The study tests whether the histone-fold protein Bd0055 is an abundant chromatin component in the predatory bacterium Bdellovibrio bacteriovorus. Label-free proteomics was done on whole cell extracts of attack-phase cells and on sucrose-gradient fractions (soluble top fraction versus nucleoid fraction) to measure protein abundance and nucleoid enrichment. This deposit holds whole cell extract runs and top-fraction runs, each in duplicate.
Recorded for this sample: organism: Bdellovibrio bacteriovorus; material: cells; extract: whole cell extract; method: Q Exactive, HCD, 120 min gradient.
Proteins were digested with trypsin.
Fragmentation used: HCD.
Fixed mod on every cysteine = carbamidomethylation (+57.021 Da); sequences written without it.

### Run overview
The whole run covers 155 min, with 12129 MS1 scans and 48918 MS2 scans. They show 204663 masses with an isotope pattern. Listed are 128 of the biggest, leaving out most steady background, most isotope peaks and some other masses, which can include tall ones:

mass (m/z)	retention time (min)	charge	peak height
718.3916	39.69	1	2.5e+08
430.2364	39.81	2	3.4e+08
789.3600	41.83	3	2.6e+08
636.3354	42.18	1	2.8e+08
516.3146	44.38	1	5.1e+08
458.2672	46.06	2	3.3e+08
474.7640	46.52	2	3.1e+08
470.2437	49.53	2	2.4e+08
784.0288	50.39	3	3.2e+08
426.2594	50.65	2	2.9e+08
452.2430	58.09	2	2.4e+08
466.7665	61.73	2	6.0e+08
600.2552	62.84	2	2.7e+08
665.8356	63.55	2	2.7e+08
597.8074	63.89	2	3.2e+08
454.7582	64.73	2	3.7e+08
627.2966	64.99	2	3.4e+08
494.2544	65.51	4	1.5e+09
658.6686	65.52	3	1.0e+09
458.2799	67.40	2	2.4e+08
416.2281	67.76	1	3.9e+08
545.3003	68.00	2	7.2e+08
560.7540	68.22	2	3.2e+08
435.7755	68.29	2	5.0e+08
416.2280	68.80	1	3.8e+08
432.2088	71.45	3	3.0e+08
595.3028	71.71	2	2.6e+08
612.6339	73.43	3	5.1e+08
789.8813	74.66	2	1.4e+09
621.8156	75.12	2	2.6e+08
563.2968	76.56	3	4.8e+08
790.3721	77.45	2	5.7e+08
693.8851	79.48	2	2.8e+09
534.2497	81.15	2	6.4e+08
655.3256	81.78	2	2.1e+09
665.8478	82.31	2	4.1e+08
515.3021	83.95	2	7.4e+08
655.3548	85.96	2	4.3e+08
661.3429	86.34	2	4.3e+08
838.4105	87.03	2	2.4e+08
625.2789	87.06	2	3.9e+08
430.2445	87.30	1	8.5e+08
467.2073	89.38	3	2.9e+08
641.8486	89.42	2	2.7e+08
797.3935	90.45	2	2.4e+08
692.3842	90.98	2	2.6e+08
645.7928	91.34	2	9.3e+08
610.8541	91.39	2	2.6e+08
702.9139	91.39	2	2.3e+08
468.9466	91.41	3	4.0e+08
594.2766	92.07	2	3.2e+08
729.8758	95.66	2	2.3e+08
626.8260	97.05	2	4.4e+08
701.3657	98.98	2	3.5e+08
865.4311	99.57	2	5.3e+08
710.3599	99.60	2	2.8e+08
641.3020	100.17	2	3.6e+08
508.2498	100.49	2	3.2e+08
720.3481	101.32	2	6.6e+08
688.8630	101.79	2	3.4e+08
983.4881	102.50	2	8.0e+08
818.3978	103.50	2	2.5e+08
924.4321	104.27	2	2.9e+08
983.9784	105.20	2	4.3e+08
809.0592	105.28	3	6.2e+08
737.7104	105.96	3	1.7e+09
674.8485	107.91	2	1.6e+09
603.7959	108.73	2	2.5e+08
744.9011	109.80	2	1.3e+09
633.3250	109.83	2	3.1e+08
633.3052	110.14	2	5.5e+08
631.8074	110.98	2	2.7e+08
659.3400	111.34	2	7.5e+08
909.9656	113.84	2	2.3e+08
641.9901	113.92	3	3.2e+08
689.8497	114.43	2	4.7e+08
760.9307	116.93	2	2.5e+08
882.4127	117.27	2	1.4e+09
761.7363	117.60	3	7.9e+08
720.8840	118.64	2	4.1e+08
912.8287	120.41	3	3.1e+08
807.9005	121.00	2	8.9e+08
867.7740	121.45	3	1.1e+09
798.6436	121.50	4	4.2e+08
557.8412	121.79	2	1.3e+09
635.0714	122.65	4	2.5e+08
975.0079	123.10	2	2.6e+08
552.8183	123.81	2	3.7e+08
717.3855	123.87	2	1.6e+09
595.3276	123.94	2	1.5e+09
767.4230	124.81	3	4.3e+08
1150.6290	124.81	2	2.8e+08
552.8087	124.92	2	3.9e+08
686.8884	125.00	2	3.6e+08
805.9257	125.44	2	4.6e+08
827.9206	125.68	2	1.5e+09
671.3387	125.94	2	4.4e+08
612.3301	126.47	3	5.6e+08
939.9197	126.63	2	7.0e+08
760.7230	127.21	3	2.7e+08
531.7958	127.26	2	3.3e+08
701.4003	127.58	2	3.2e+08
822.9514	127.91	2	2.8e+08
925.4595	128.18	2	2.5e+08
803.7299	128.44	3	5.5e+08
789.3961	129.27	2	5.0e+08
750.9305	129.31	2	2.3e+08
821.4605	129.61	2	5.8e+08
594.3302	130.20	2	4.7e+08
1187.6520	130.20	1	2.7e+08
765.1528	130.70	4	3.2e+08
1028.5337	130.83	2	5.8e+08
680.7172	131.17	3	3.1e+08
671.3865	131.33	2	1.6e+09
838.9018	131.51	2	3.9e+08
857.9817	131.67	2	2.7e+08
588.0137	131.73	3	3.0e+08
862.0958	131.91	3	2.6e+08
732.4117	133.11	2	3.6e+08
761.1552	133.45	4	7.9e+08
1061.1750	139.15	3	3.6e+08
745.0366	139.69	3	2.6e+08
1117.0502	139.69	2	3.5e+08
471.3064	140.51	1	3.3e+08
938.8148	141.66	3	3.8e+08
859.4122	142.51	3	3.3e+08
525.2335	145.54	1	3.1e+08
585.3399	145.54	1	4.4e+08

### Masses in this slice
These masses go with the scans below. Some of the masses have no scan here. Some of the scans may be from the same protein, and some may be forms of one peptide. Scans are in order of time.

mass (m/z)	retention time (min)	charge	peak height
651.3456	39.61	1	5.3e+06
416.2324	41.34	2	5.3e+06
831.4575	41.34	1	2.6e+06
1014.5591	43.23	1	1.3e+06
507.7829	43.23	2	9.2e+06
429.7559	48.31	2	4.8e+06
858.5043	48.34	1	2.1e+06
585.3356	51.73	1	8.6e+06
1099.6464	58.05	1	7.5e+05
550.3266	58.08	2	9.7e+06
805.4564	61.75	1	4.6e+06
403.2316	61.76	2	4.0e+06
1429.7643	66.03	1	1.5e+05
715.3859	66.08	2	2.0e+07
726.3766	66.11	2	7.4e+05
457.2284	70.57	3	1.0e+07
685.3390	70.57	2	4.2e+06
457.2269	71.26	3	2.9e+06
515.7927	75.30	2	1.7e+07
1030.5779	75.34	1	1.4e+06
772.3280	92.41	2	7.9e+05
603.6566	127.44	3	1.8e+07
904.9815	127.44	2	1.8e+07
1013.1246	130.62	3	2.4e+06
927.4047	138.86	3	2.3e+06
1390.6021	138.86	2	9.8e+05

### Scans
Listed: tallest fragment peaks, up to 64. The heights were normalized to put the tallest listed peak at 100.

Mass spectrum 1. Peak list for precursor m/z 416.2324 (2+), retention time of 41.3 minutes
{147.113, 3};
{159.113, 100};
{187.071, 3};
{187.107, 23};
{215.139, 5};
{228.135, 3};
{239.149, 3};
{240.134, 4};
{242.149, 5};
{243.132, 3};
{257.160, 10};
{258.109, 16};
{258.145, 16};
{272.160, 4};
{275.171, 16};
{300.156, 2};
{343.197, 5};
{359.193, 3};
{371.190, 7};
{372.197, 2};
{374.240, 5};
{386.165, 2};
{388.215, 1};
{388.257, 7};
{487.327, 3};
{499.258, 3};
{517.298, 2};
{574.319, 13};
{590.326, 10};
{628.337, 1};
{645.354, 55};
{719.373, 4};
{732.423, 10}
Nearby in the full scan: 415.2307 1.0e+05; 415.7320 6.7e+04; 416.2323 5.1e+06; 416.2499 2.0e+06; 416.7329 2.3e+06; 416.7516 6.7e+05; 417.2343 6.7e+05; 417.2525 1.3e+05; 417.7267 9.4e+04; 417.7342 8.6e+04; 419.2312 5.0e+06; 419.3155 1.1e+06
Putative IDs:
#1 SVAGEIQK (firm)
Peaks accounted for: 147.113 [y1 +K], 275.171 [y2 +Q], 388.257 [y3 +I], 517.298 [y4 +E], 574.319 [y5 +G], 645.354 [y6 +A], 187.107 [b2 +SV], 258.145 [b3 +A], 257.160 [y2-H2O], 240.134 [b3-H2O], 159.113 [a2], 187.071 [internal GE], 215.139 [internal EI-CO], 228.135 [internal VAG], 242.149 [internal IQ], 243.132 [internal EI], 258.109 [internal AGE], 300.156 [internal GEI], 371.190 [internal EIQ]

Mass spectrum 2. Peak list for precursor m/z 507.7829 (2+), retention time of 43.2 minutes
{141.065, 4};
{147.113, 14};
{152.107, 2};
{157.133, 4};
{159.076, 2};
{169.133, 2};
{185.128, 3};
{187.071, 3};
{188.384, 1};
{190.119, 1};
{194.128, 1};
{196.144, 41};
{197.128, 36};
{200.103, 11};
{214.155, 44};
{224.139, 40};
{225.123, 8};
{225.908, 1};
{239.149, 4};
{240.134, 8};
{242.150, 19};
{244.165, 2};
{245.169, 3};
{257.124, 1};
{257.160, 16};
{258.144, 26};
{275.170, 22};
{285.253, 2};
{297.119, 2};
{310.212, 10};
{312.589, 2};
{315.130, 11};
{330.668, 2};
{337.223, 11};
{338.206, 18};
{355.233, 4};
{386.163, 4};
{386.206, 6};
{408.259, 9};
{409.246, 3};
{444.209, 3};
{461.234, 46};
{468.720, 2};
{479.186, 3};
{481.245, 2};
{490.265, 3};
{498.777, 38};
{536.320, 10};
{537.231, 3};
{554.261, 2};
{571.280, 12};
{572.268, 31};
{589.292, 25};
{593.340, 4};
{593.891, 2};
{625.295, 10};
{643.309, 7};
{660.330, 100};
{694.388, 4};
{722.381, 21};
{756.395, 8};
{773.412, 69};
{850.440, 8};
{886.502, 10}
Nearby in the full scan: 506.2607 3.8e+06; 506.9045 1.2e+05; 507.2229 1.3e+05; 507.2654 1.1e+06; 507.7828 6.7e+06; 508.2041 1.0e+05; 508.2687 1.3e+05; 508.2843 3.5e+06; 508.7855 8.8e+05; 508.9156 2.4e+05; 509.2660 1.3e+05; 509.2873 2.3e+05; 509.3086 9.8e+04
Putative IDs:
#1 QLIAQGEQK (firm)
Peaks accounted for: 147.113 [y1 +K], 275.170 [y2 +Q], 461.234 [y4 +GE], 589.292 [y5 +Q], 660.330 [y6 +A], 330.668 [y6^2+], 773.412 [y7 +I], 886.502 [y8 +L], 242.150 [b2 +QL], 355.233 [b3 +I], 257.160 [y2-H2O], 258.144 [y2-NH3], 386.206 [y3-H2O], 444.209 [y4-NH3], 571.280 [y5-H2O], 572.268 [y5-NH3], 643.309 [y6-NH3], 224.139 [b2-H2O], 225.123 [b2-NH3], 337.223 [b3-H2O], 338.206 [b3-NH3], 408.259 [b4-H2O], 409.246 [b4-NH3], 536.320 [b5-H2O], 593.340 [b6-H2O], 722.381 [b7-H2O], 850.440 [b8-H2O], 214.155 [a2], 498.777 [prec-H2O^2+], 157.133 [internal IA-CO], 159.076 [internal GE-CO], 185.128 [internal IA], 187.071 [internal GE], 200.103 [internal AQ], 257.124 [internal AQG], 297.119 [internal QGE-H2O], 315.130 [internal QGE]

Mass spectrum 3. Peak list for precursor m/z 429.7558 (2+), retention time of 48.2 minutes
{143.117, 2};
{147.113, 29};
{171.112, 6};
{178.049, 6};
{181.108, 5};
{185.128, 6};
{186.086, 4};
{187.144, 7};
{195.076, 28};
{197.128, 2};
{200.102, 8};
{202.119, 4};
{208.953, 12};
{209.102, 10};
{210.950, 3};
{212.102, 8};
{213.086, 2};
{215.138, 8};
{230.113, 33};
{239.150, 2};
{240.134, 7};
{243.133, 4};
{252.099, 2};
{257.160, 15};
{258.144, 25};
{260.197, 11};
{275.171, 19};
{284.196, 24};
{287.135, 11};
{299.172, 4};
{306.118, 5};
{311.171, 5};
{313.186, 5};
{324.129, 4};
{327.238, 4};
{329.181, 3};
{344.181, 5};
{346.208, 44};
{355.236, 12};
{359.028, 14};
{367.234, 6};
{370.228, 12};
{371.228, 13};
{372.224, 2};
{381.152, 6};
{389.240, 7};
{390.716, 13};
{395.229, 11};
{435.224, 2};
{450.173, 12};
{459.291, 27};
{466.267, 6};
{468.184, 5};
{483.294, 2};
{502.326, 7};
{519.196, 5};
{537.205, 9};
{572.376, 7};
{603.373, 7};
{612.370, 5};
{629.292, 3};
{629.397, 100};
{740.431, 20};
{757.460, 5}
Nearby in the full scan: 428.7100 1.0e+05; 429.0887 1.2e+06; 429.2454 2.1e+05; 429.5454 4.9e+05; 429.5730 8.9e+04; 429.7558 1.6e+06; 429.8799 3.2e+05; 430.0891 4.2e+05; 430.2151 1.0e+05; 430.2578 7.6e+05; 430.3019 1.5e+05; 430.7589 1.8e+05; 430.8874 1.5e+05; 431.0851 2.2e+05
Putative IDs:
#1 TQGLLAQK (firm)
Peaks accounted for: 147.113 [y1 +K], 275.171 [y2 +Q], 346.208 [y3 +A], 459.291 [y4 +L], 572.376 [y5 +L], 629.397 [y6 +G], 757.460 [y7 +Q], 230.113 [b2 +TQ], 287.135 [b3 +G], 257.160 [y2-H2O], 258.144 [y2-NH3], 329.181 [y3-NH3], 612.370 [y6-NH3], 740.431 [y7-NH3], 212.102 [b2-H2O], 213.086 [b2-NH3], 202.119 [a2], 143.117 [internal GL-CO], 171.112 [internal GL], 185.128 [internal LA], 186.086 [internal QG], 200.102 [internal AQ], 284.196 [internal GLL], 299.172 [internal QGL], 313.186 [internal LAQ], 355.236 [internal GLLA]
Apparently also in the isolation window: HADGSSETIELK, charge 3, m/z 429.55; its peaks: 209.102 [b2], 260.197 [y2], 324.129 [b3], 381.152 [b4], 389.240 [y3], 468.184 [b5], 502.326 [y4], 603.373 [y5]

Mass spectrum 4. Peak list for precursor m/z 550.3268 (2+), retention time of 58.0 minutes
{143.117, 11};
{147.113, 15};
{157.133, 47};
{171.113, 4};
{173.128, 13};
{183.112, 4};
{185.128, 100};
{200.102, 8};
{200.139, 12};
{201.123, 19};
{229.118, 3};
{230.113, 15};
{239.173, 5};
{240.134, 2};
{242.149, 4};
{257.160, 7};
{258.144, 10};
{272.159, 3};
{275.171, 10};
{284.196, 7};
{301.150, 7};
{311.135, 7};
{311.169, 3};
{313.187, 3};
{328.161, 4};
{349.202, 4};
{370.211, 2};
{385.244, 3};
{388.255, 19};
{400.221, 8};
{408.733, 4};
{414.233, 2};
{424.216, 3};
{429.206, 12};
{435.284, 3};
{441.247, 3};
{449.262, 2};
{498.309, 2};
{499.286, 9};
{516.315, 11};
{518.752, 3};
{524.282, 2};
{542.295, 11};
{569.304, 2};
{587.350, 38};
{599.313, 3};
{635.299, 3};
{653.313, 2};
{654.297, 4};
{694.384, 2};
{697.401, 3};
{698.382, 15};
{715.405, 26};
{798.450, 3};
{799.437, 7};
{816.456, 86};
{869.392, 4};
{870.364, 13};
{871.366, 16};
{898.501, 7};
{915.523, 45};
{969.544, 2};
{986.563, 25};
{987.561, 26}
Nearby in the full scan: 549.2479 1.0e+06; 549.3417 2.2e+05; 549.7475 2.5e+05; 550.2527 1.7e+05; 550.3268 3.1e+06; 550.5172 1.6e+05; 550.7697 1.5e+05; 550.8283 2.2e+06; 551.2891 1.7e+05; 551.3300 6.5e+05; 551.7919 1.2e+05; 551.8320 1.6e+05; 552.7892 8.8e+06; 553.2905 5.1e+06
Putative IDs:
#1 IAVTQAQLQK (firm)
Peaks accounted for: 147.113 [y1 +K], 275.171 [y2 +Q], 388.255 [y3 +L], 516.315 [y4 +Q], 587.350 [y5 +A], 715.405 [y6 +Q], 816.456 [y7 +T], 408.733 [y7^2+], 915.523 [y8 +V], 986.563 [y9 +A], 185.128 [b2 +IA], 284.196 [b3 +V], 385.244 [b4 +T], 257.160 [y2-H2O], 258.144 [y2-NH3], 499.286 [y4-NH3], 698.382 [y6-NH3], 798.450 [y7-H2O], 799.437 [y7-NH3], 400.221 [y7-NH3^2+], 898.501 [y8-NH3], 449.262 [y8-H2O^2+], 694.384 [b7-H2O], 157.133 [a2], 143.117 [internal AV-CO], 171.113 [internal AV], 173.128 [internal VT-CO], 183.112 [internal VT-H2O], 200.102 [internal QA], 201.123 [internal VT], 230.113 [internal TQ], 242.149 [internal QL], 272.159 [internal AVT], 301.150 [internal TQA], 313.187 [internal AQL], 328.161 [internal QAQ], 429.206 [internal TQAQ], 441.247 [internal QAQL], 987.561 [y9 isotope]

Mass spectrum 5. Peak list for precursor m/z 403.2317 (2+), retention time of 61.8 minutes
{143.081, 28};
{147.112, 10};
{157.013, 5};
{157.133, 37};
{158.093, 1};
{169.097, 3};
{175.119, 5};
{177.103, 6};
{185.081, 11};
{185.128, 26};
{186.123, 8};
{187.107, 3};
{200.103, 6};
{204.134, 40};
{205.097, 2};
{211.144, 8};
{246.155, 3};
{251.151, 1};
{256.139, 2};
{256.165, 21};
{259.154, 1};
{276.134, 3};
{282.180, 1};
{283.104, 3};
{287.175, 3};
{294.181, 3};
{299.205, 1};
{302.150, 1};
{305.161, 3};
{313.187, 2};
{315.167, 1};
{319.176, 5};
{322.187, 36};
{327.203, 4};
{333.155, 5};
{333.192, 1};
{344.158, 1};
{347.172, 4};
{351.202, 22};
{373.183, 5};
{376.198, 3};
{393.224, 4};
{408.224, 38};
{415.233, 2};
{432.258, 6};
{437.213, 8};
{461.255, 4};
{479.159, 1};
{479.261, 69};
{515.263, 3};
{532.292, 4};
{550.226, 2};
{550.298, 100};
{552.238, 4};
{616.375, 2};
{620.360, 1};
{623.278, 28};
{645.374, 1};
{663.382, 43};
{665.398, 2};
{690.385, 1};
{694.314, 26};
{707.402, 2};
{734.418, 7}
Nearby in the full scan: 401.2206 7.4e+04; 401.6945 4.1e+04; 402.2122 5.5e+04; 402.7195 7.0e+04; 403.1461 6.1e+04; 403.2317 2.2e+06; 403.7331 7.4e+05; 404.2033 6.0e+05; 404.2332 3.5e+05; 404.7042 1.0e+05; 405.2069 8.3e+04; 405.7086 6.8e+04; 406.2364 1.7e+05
Putative IDs:
#1 AALAAGFGK (firm)
Peaks accounted for: 147.112 [y1 +K], 204.134 [y2 +G], 351.202 [y3 +F], 408.224 [y4 +G], 479.261 [y5 +A], 550.298 [y6 +A], 663.382 [y7 +L], 734.418 [y8 +A], 143.081 [b2 +AA], 256.165 [b3 +L], 327.203 [b4 +A], 186.123 [y2-H2O], 187.107 [y2-NH3], 333.192 [y3-H2O], 299.205 [a4], 177.103 [internal GF-CO], 200.103 [internal AAG], 205.097 [internal GF], 276.134 [internal AGF], 313.187 [internal LAAG], 333.155 [internal AGFG], 347.172 [internal AAGF]
Apparently also in the isolation window: LAADDFR, charge 2, m/z 404.20; its peaks: 175.119 [y1], 185.128 [b2], 322.187 [y2], 437.213 [y3], 552.238 [y4], 623.278 [y5], 694.314 [y6]

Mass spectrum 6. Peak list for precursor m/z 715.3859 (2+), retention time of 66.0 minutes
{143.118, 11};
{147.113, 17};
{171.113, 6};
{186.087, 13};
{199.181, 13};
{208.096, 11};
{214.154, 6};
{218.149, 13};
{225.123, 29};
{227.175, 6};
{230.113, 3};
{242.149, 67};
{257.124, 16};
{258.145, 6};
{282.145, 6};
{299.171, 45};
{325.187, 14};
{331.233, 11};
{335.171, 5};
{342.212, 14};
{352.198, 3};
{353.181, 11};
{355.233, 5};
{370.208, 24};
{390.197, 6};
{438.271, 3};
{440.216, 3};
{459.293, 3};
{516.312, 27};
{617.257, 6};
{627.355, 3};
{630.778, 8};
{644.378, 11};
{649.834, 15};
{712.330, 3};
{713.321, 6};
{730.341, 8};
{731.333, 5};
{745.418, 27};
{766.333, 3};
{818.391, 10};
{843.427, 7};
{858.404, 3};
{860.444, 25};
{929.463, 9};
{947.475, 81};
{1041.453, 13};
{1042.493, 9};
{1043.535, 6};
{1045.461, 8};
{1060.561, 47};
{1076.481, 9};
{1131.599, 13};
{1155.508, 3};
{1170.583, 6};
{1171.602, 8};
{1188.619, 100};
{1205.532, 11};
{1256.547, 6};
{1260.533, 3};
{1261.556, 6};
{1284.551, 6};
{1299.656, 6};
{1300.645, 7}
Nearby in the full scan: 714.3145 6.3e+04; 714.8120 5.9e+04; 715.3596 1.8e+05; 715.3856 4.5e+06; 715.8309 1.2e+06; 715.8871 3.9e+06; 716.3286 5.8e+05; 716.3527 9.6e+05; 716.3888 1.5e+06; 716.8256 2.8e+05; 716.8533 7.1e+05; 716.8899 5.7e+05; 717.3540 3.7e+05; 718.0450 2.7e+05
Putative IDs:
#1 LQGALSDTQGQLAK (firm)
Peaks accounted for: 147.113 [y1 +K], 218.149 [y2 +A], 331.233 [y3 +L], 459.293 [y4 +Q], 516.312 [y5 +G], 745.418 [y7 +TQ], 860.444 [y8 +D], 947.475 [y9 +S], 1060.561 [y10 +L], 1131.599 [y11 +A], 1188.619 [y12 +G], 242.149 [b2 +LQ], 299.171 [b3 +G], 370.208 [b4 +A], 843.427 [y8-NH3], 929.463 [y9-H2O], 1043.535 [y10-NH3], 1171.602 [y12-NH3], 1299.656 [y13-NH3], 649.834 [y13-H2O^2+], 225.123 [b2-NH3], 282.145 [b3-NH3], 352.198 [b4-H2O], 353.181 [b4-NH3], 214.154 [a2], 342.212 [a4], 186.087 [internal QG], 230.113 [internal TQ], 257.124 [internal QGA]

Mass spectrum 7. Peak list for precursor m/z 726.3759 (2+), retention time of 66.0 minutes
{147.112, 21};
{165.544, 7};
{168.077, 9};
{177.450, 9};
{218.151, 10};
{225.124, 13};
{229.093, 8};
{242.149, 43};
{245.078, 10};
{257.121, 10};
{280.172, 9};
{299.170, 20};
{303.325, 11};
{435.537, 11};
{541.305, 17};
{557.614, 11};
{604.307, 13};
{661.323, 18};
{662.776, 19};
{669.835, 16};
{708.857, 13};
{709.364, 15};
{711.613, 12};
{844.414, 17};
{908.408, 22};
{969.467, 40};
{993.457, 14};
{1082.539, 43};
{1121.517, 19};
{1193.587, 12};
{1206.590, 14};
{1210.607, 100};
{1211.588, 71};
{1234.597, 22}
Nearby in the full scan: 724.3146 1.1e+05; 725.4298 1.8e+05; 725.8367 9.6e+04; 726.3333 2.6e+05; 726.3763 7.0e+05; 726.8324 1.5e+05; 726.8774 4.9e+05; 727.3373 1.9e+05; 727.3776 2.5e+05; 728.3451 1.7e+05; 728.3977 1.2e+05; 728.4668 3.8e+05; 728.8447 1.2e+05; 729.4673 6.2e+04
Relative to scan 6, the neutral mass is about 21.98 Da heavier. Shared peaks include that scan's b2, b3, y1 and y2. Shifted by that mass: scan 6's y9 to 969.467, y10 to 1082.539, y12 to 1210.607.
Putative IDs:
#1 LQGALSDTQGQLAK + a sodium ion in place of a proton (+21.982 Da) (site open) (good)
Peaks accounted for: 147.112 [y1 +K], 218.151 [y2 +A], 969.467 [y9], 1082.539 [y10 +L], 1210.607 [y12 +GA], 669.835 [y13^2+ +Q], 242.149 [b2 +LQ], 299.170 [b3 +G], 993.457 [b10], 1121.517 [b11 +Q], 1234.597 [b12 +L], 1193.587 [y12-NH3], 661.323 [y13-NH3^2+], 225.124 [b2-NH3]

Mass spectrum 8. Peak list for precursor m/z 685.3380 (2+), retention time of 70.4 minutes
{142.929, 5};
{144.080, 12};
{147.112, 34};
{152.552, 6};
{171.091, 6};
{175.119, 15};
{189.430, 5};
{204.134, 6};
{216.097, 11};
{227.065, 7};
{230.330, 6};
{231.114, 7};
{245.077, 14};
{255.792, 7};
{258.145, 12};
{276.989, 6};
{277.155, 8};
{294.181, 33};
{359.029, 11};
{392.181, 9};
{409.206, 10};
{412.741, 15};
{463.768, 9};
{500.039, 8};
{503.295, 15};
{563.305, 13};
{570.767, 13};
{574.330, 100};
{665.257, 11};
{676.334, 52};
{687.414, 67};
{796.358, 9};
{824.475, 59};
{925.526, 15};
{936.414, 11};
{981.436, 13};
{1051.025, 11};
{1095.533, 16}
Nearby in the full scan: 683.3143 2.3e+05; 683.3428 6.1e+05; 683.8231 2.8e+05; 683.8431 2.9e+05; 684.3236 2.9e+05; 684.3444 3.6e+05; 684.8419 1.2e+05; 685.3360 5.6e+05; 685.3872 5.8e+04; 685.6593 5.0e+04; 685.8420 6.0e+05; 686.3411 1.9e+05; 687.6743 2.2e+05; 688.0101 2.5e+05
Putative IDs:
#1 EDEATHLAGALSR (firm)
Peaks accounted for: 175.119 [y1 +R], 503.295 [y5], 574.330 [y6 +A], 687.414 [y7 +L], 824.475 [y8 +H], 412.741 [y8^2+], 925.526 [y9 +T], 563.305 [y11^2+ +EA], 245.077 [b2 +ED], 227.065 [b2-H2O], 665.257 [b6-H2O], 676.334 [prec-H2O^2+]

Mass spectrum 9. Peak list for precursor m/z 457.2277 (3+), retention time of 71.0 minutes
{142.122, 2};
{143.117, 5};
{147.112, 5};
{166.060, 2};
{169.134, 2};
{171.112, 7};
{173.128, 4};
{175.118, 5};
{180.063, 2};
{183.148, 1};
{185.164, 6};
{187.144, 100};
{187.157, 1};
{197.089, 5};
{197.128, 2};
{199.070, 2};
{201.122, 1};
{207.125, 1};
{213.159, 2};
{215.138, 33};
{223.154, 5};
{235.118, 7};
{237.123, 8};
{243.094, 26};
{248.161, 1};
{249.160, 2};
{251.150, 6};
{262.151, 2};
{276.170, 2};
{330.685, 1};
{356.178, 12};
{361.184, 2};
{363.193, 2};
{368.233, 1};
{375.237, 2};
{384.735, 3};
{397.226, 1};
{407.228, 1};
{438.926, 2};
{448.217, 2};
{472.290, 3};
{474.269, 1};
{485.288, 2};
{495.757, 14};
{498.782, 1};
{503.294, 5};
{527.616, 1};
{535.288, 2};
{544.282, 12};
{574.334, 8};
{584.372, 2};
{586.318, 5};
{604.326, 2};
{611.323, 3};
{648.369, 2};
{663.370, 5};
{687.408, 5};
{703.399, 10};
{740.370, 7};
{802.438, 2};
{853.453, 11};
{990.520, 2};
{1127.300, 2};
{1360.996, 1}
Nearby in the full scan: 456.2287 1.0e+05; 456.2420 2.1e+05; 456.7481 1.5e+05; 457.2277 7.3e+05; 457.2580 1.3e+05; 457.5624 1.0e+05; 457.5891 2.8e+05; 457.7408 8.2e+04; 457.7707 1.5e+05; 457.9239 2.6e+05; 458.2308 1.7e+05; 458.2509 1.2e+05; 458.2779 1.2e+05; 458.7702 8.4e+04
Same neutral mass as scan 8, at another charge. Recurring here: scan 8's y1, y5, y6 and y7.
Putative IDs:
#1 EDEATHLAGALSR (good)
Peaks accounted for: 175.118 [y1 +R], 262.151 [y2 +S], 375.237 [y3 +L], 503.294 [y5 +GA], 574.334 [y6 +A], 687.408 [y7 +L], 498.782 [y10^2+ +ATH], 485.288 [y5-H2O]

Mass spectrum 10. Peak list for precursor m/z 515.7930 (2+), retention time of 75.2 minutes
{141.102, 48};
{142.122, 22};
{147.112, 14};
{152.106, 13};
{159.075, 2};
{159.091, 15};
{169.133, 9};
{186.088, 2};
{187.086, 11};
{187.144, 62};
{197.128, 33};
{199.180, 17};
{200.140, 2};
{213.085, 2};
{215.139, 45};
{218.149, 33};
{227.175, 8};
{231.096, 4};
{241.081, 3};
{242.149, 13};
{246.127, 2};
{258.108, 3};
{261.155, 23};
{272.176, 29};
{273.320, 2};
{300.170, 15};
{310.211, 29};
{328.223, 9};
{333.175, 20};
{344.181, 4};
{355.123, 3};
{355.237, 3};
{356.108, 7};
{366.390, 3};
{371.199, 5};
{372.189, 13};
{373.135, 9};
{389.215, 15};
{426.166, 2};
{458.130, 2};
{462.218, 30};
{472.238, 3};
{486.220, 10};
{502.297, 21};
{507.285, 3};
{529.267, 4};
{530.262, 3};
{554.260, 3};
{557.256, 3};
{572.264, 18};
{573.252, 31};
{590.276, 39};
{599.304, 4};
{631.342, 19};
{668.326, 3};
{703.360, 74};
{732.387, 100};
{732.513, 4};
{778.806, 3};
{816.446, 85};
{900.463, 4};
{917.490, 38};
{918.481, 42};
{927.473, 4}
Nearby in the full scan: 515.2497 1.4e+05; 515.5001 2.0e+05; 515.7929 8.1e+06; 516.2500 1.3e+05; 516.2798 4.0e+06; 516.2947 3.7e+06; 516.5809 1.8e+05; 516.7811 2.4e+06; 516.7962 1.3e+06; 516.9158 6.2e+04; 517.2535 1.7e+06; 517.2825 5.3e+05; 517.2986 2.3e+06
Putative IDs:
#1 LTLLQEDAK (firm)
Peaks accounted for: 147.112 [y1 +K], 218.149 [y2 +A], 333.175 [y3 +D], 462.218 [y4 +E], 590.276 [y5 +Q], 703.360 [y6 +L], 816.446 [y7 +L], 917.490 [y8 +T], 215.139 [b2 +LT], 328.223 [b3 +L], 200.140 [y2-H2O], 572.264 [y5-H2O], 573.252 [y5-NH3], 900.463 [y8-NH3], 197.128 [b2-H2O], 310.211 [b3-H2O], 187.144 [a2], 199.180 [internal LL-CO], 227.175 [internal LL], 242.149 [internal LQ], 258.108 [internal QE], 355.123 [internal QED-H2O], 373.135 [internal QED], 486.220 [internal LQED]
Apparently also in the isolation window: LWTEIQGGK, charge 2, m/z 516.28; its peaks: 261.155 [y3], 300.170 [b2], 389.215 [y4], 502.297 [y5], 530.262 [b4], 631.342 [y6], 732.387 [y7]

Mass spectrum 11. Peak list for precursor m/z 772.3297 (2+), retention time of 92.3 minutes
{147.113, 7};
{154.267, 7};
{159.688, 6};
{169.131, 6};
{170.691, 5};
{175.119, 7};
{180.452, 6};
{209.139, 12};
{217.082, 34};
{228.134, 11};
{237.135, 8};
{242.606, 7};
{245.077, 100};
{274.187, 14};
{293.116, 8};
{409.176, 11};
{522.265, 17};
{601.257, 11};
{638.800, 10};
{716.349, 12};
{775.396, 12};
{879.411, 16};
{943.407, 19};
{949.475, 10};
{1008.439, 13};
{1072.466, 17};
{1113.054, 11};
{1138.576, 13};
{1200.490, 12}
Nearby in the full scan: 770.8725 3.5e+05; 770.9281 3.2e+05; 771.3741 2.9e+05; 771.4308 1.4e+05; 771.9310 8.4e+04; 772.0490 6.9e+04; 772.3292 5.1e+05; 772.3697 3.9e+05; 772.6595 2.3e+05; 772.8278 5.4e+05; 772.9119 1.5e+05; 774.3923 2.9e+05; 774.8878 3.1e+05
Putative IDs:
#1 DEVQEYEELM[Oxidation]DK (firm)
Peaks accounted for: 147.113 [y1 +K], 409.176 [y3 +M[Oxidation]D], 522.265 [y4 +L], 943.407 [y7 +YEE], 1072.466 [y8 +E], 1200.490 [y9 +Q], 245.077 [b2 +DE], 601.257 [b5 +VQE], 716.349 [y6-CH4SO], 879.411 [y7-CH4SO], 217.082 [a2], 228.134 [internal VQ], 293.116 [internal EY]

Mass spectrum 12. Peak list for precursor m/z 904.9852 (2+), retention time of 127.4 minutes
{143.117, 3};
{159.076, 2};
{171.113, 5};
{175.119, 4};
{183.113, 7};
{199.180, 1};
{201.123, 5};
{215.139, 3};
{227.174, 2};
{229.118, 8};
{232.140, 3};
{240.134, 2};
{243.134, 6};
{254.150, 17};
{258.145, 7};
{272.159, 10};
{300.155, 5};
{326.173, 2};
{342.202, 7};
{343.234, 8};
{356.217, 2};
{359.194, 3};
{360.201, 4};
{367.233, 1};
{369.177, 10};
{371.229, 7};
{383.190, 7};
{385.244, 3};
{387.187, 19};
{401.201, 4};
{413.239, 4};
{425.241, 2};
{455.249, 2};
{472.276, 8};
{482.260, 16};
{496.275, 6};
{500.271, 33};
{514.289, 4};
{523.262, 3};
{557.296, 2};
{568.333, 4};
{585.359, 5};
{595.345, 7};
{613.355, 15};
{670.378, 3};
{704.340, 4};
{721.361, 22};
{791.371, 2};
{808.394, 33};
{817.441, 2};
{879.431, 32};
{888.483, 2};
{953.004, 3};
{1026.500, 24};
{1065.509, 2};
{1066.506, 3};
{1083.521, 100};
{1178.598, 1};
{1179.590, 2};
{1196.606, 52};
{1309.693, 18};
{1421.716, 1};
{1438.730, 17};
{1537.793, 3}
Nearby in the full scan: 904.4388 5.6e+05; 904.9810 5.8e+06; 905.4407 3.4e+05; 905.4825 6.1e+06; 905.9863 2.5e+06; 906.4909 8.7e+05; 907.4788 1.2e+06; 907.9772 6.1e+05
Putative IDs:
#1 ISAVEIIGFASPTYQGR (firm)
Peaks accounted for: 175.119 [y1 +R], 232.140 [y2 +G], 360.201 [y3 +Q], 523.262 [y4 +Y], 721.361 [y6 +PT], 808.394 [y7 +S], 879.431 [y8 +A], 1026.500 [y9 +F], 1083.521 [y10 +G], 1196.606 [y11 +I], 1309.693 [y12 +I], 1438.730 [y13 +E], 1537.793 [y14 +V], 201.123 [b2 +IS], 272.159 [b3 +A], 371.229 [b4 +V], 500.271 [b5 +E], 613.355 [b6 +I], 704.340 [y6-NH3], 791.371 [y7-NH3], 1065.509 [y10-H2O], 1178.598 [y11-H2O], 1421.716 [y13-NH3], 183.113 [b2-H2O], 254.150 [b3-H2O], 482.260 [b5-H2O], 595.345 [b6-H2O], 343.234 [a4], 472.276 [a5], 585.359 [a6], 143.117 [internal AV-CO], 159.076 [internal SA], 171.113 [internal AV], 199.180 [internal II-CO], 215.139 [internal EI-CO], 227.174 [internal II], 229.118 [internal VE], 240.134 [internal SAV-H2O], 243.134 [internal EI], 258.145 [internal SAV], 300.155 [internal AVE], 342.202 [internal VEI], 356.217 [internal EII], 387.187 [internal SAVE], 413.239 [internal AVEI]

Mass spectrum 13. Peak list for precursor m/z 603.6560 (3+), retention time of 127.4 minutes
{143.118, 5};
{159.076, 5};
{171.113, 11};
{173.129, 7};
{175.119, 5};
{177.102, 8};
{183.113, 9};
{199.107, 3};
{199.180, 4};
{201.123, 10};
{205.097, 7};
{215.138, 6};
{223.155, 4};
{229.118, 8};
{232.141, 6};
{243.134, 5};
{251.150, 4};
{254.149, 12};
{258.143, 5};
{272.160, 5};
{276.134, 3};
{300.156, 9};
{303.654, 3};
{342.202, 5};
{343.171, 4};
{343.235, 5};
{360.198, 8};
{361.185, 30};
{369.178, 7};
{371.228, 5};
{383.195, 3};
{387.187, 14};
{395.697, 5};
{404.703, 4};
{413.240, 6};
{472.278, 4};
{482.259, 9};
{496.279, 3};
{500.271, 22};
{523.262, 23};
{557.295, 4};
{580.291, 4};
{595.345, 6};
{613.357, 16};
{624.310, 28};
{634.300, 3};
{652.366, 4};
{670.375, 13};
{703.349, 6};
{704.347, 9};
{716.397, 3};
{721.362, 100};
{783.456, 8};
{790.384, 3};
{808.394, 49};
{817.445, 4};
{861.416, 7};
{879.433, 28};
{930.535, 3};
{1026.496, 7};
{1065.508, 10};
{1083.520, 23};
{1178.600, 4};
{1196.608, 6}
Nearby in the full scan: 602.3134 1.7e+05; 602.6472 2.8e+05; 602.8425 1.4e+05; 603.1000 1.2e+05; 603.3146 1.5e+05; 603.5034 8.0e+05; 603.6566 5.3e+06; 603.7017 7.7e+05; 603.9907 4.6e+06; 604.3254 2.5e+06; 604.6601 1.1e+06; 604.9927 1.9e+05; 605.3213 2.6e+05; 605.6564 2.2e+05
Same neutral mass as scan 12, at another charge and at about the same time. Shared peaks include that scan's y3, y4, y6, y7, y8, y9, y10 and y11.
Putative IDs:
#1 ISAVEIIGFASPTYQGR (firm)
Peaks accounted for: 175.119 [y1 +R], 232.141 [y2 +G], 360.198 [y3 +Q], 523.262 [y4 +Y], 624.310 [y5 +T], 721.362 [y6 +P], 361.185 [y6^2+], 808.394 [y7 +S], 404.703 [y7^2+], 879.433 [y8 +A], 1026.496 [y9 +F], 1083.520 [y10 +G], 1196.608 [y11 +I], 201.123 [b2 +IS], 272.160 [b3 +A], 371.228 [b4 +V], 500.271 [b5 +E], 613.357 [b6 +I], 783.456 [b8 +IG], 930.535 [b9 +F], 343.171 [y3-NH3], 303.654 [y5-H2O^2+], 703.349 [y6-H2O], 790.384 [y7-H2O], 395.697 [y7-H2O^2+], 861.416 [y8-H2O], 1065.508 [y10-H2O], 1178.600 [y11-H2O], 183.113 [b2-H2O], 254.149 [b3-H2O], 482.259 [b5-H2O], 595.345 [b6-H2O], 173.129 [a2], 343.235 [a4], 472.278 [a5], 143.118 [internal AV-CO], 159.076 [internal SA], 171.113 [internal AV], 177.102 [internal GF-CO], 199.107 [internal PT], 205.097 [internal GF], 215.138 [internal EI-CO], 229.118 [internal VE], 243.134 [internal EI], 258.143 [internal SAV], 276.134 [internal GFA], 300.156 [internal AVE], 342.202 [internal VEI], 387.187 [internal SAVE], 413.240 [internal AVEI]

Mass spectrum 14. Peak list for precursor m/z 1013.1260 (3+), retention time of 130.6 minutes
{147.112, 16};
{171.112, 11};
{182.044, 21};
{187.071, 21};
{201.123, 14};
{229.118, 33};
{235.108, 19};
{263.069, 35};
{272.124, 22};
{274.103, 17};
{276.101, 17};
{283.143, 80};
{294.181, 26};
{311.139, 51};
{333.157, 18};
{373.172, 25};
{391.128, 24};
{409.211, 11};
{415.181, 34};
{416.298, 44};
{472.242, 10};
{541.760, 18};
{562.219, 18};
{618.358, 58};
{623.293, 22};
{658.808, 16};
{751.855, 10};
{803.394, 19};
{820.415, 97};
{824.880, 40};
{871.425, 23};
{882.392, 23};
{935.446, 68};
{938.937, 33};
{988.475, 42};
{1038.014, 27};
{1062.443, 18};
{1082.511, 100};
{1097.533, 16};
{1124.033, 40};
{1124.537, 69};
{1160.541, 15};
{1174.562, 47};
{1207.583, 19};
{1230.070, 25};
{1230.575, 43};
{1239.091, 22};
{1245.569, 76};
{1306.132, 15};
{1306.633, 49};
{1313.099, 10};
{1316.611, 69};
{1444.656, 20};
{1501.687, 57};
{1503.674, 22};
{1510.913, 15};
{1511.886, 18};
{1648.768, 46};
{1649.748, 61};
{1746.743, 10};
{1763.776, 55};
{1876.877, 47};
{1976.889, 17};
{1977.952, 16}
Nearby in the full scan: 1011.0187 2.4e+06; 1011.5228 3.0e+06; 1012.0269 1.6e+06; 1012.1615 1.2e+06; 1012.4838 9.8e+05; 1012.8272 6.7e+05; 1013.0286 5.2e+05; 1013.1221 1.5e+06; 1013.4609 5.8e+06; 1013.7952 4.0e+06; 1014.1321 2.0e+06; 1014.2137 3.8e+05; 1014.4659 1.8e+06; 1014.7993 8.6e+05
Putative IDs:
#1 ADIDM[Oxidation]QTGDVVLDFGQAYFDSDSDRLK (firm)
Peaks accounted for: 147.112 [y1 +K], 416.298 [y3 +RL], 618.358 [y5 +SD], 820.415 [y7 +SD], 935.446 [y8 +D], 1082.511 [y9 +F], 541.760 [y9^2+], 1245.569 [y10 +Y], 623.293 [y10^2+], 1316.611 [y11 +A], 658.808 [y11^2+], 1444.656 [y12 +Q], 1501.687 [y13 +G], 1648.768 [y14 +F], 824.880 [y14^2+], 1763.776 [y15 +D], 882.392 [y15^2+], 1876.877 [y16 +L], 938.937 [y16^2+], 988.475 [y17^2+ +V], 1038.014 [y18^2+ +V], 1124.033 [y20^2+ +GD], 1174.562 [y21^2+ +T], 187.071 [b2 +AD], 415.181 [b4 +ID], 562.219 [b5 +M[Oxidation]], 1062.443 [b10], 803.394 [y7-NH3], 1746.743 [y15-NH3], 1230.070 [y22-NH3^2+], 201.123 [internal DI-CO], 229.118 [internal DI], 235.108 [internal AY], 263.069 [internal DM[Oxidation]], 272.124 [internal GDV], 274.103 [internal TGD], 276.101 [internal M[Oxidation]Q], 283.143 [internal YF-CO], 311.139 [internal YF], 333.157 [internal FGQ], 373.172 [internal TGDV], 391.128 [internal DM[Oxidation]Q], 1124.537 [y20^2+ isotope], 1230.575 [y22-NH3^2+ isotope]

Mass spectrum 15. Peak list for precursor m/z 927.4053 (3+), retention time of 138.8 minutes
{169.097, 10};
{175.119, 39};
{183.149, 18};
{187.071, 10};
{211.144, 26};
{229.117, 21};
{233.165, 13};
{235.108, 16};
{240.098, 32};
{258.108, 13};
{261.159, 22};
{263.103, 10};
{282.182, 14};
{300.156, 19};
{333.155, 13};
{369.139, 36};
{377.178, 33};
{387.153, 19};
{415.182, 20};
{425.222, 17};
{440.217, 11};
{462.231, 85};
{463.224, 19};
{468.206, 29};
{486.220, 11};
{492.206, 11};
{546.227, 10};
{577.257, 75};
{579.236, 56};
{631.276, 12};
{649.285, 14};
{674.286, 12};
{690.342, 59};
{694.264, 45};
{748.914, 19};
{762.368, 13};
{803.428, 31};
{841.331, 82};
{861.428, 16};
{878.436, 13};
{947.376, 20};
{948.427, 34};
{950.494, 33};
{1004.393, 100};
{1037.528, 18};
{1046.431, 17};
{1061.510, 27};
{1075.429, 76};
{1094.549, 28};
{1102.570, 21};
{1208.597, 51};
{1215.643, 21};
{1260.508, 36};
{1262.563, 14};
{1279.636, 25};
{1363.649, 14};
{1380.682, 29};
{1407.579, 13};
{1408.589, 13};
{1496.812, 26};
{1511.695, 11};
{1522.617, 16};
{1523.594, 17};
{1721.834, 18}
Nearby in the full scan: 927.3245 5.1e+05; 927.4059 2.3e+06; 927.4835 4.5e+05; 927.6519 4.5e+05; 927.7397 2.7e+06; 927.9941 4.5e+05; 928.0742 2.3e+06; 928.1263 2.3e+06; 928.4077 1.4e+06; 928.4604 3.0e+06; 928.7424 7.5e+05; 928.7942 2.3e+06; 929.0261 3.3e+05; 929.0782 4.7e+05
Putative IDs:
#1 ADIDMQTGDVVLDFGQAYFDSDSDR (firm)
Peaks accounted for: 175.119 [y1 +R], 377.178 [y3 +SD], 492.206 [y4 +D], 579.236 [y5 +S], 694.264 [y6 +D], 841.331 [y7 +F], 1004.393 [y8 +Y], 1075.429 [y9 +A], 1260.508 [y11 +GQ], 1407.579 [y12 +F], 1522.617 [y13 +D], 187.071 [b2 +AD], 300.156 [b3 +I], 415.182 [b4 +D], 546.227 [b5 +M], 674.286 [b6 +Q], 947.376 [b9 +TGD], 333.155 [internal FGQ], 1408.589 [y12 isotope]

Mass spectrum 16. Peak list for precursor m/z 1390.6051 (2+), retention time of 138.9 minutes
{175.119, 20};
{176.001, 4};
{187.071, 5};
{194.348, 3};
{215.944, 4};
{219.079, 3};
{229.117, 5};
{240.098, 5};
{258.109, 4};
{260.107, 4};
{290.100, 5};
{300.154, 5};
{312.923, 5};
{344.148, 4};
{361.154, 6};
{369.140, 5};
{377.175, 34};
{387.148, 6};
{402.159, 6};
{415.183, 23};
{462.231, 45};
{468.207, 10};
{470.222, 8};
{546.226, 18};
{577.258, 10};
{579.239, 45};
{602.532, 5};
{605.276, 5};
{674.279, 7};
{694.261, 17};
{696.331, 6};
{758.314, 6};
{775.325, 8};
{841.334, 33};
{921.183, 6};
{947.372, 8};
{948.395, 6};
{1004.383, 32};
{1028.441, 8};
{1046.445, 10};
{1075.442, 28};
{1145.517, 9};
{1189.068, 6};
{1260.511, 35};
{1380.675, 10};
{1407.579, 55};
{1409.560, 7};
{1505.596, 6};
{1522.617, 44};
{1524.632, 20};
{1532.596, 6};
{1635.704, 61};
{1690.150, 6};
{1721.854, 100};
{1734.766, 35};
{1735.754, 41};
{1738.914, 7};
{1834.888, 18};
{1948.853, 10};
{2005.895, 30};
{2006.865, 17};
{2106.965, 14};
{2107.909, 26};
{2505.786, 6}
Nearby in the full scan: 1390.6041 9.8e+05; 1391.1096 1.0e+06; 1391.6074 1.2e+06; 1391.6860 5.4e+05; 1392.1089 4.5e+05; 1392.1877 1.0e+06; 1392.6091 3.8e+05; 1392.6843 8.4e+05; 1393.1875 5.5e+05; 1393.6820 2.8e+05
The same neutral mass as scan 15, in a different charge state and at about the same time. Shared peaks include that scan's y5, y6, y7, y8, y9, y11, y12 and y13.
Putative IDs:
#1 ADIDMQTGDVVLDFGQAYFDSDSDR (firm)
Peaks accounted for: 175.119 [y1 +R], 377.175 [y3 +SD], 579.239 [y5 +SD], 694.261 [y6 +D], 841.334 [y7 +F], 1004.383 [y8 +Y], 1075.442 [y9 +A], 1260.511 [y11 +GQ], 1407.579 [y12 +F], 1522.617 [y13 +D], 1635.704 [y14 +L], 1734.766 [y15 +V], 1948.853 [y17 +DV], 2005.895 [y18 +G], 2106.965 [y19 +T], 187.071 [b2 +AD], 300.154 [b3 +I], 415.183 [b4 +D], 546.226 [b5 +M], 674.279 [b6 +Q], 775.325 [b7 +T], 947.372 [b9 +GD], 1046.445 [b10 +V], 1145.517 [b11 +V], 1505.596 [y13-NH3], 758.314 [b7-NH3], 1028.441 [b10-H2O], 229.117 [internal DI], 260.107 [internal MQ], 290.100 [internal SDS], 344.148 [internal DID], 361.154 [internal MQT]

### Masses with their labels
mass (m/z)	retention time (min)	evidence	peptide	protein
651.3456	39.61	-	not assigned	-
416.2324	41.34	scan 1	SVAGEIQK	Microtubule binding protein (Q6MNS1)
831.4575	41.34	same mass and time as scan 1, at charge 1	SVAGEIQK	Microtubule binding protein (Q6MNS1)
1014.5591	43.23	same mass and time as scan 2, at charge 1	QLIAQGEQK	Microtubule binding protein (Q6MNS1)
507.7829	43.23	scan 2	QLIAQGEQK	Microtubule binding protein (Q6MNS1)
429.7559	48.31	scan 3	TQGLLAQK	Microtubule binding protein (Q6MNS1)
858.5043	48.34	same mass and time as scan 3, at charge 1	TQGLLAQK	Microtubule binding protein (Q6MNS1)
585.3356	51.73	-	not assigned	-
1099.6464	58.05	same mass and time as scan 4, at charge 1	IAVTQAQLQK	Microtubule binding protein (Q6MNS1)
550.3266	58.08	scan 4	IAVTQAQLQK	Microtubule binding protein (Q6MNS1)
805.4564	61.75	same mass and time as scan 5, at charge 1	AALAAGFGK	Microtubule binding protein (Q6MNS1)
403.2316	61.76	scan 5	AALAAGFGK	Microtubule binding protein (Q6MNS1)
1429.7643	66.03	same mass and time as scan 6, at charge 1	LQGALSDTQGQLAK	Microtubule binding protein (Q6MNS1)
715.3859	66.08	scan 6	LQGALSDTQGQLAK	Microtubule binding protein (Q6MNS1)
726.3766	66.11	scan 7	LQGALSDTQGQLAK, carrying a sodium ion in place of a proton (+21.982 Da) at an undetermined site	Microtubule binding protein (Q6MNS1)
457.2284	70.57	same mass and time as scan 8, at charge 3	EDEATHLAGALSR	Microtubule binding protein (Q6MNS1)
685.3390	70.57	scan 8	EDEATHLAGALSR	Microtubule binding protein (Q6MNS1)
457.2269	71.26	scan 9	EDEATHLAGALSR	Microtubule binding protein (Q6MNS1)
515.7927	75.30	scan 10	LTLLQEDAK	Microtubule binding protein (Q6MNS1)
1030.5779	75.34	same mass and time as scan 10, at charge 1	LTLLQEDAK	Microtubule binding protein (Q6MNS1)
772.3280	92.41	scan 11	DEVQEYEELM[Oxidation]DK	Microtubule binding protein (Q6MNS1)
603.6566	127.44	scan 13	ISAVEIIGFASPTYQGR	Microtubule binding protein (Q6MNS1)
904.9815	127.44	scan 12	ISAVEIIGFASPTYQGR	Microtubule binding protein (Q6MNS1)
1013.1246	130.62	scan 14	ADIDM[Oxidation]QTGDVVLDFGQAYFDSDSDRLK	Microtubule binding protein (Q6MNS1)
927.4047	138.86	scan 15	ADIDMQTGDVVLDFGQAYFDSDSDR	Microtubule binding protein (Q6MNS1)
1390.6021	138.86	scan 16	ADIDMQTGDVVLDFGQAYFDSDSDR	Microtubule binding protein (Q6MNS1)

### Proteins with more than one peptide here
- Scans 1, 2, 3, 4, 5, 6, 7, 8, 9, 10, 11, 12, 13, 14, 15 and 16: 12 peptides of Microtubule binding protein (Bd1167, Q6MNS1). These scans cover residues 85-105, 179-197, 262-282, 303-311, 316-329, 339-346, 355-381 and 409-425 of its 522 residues.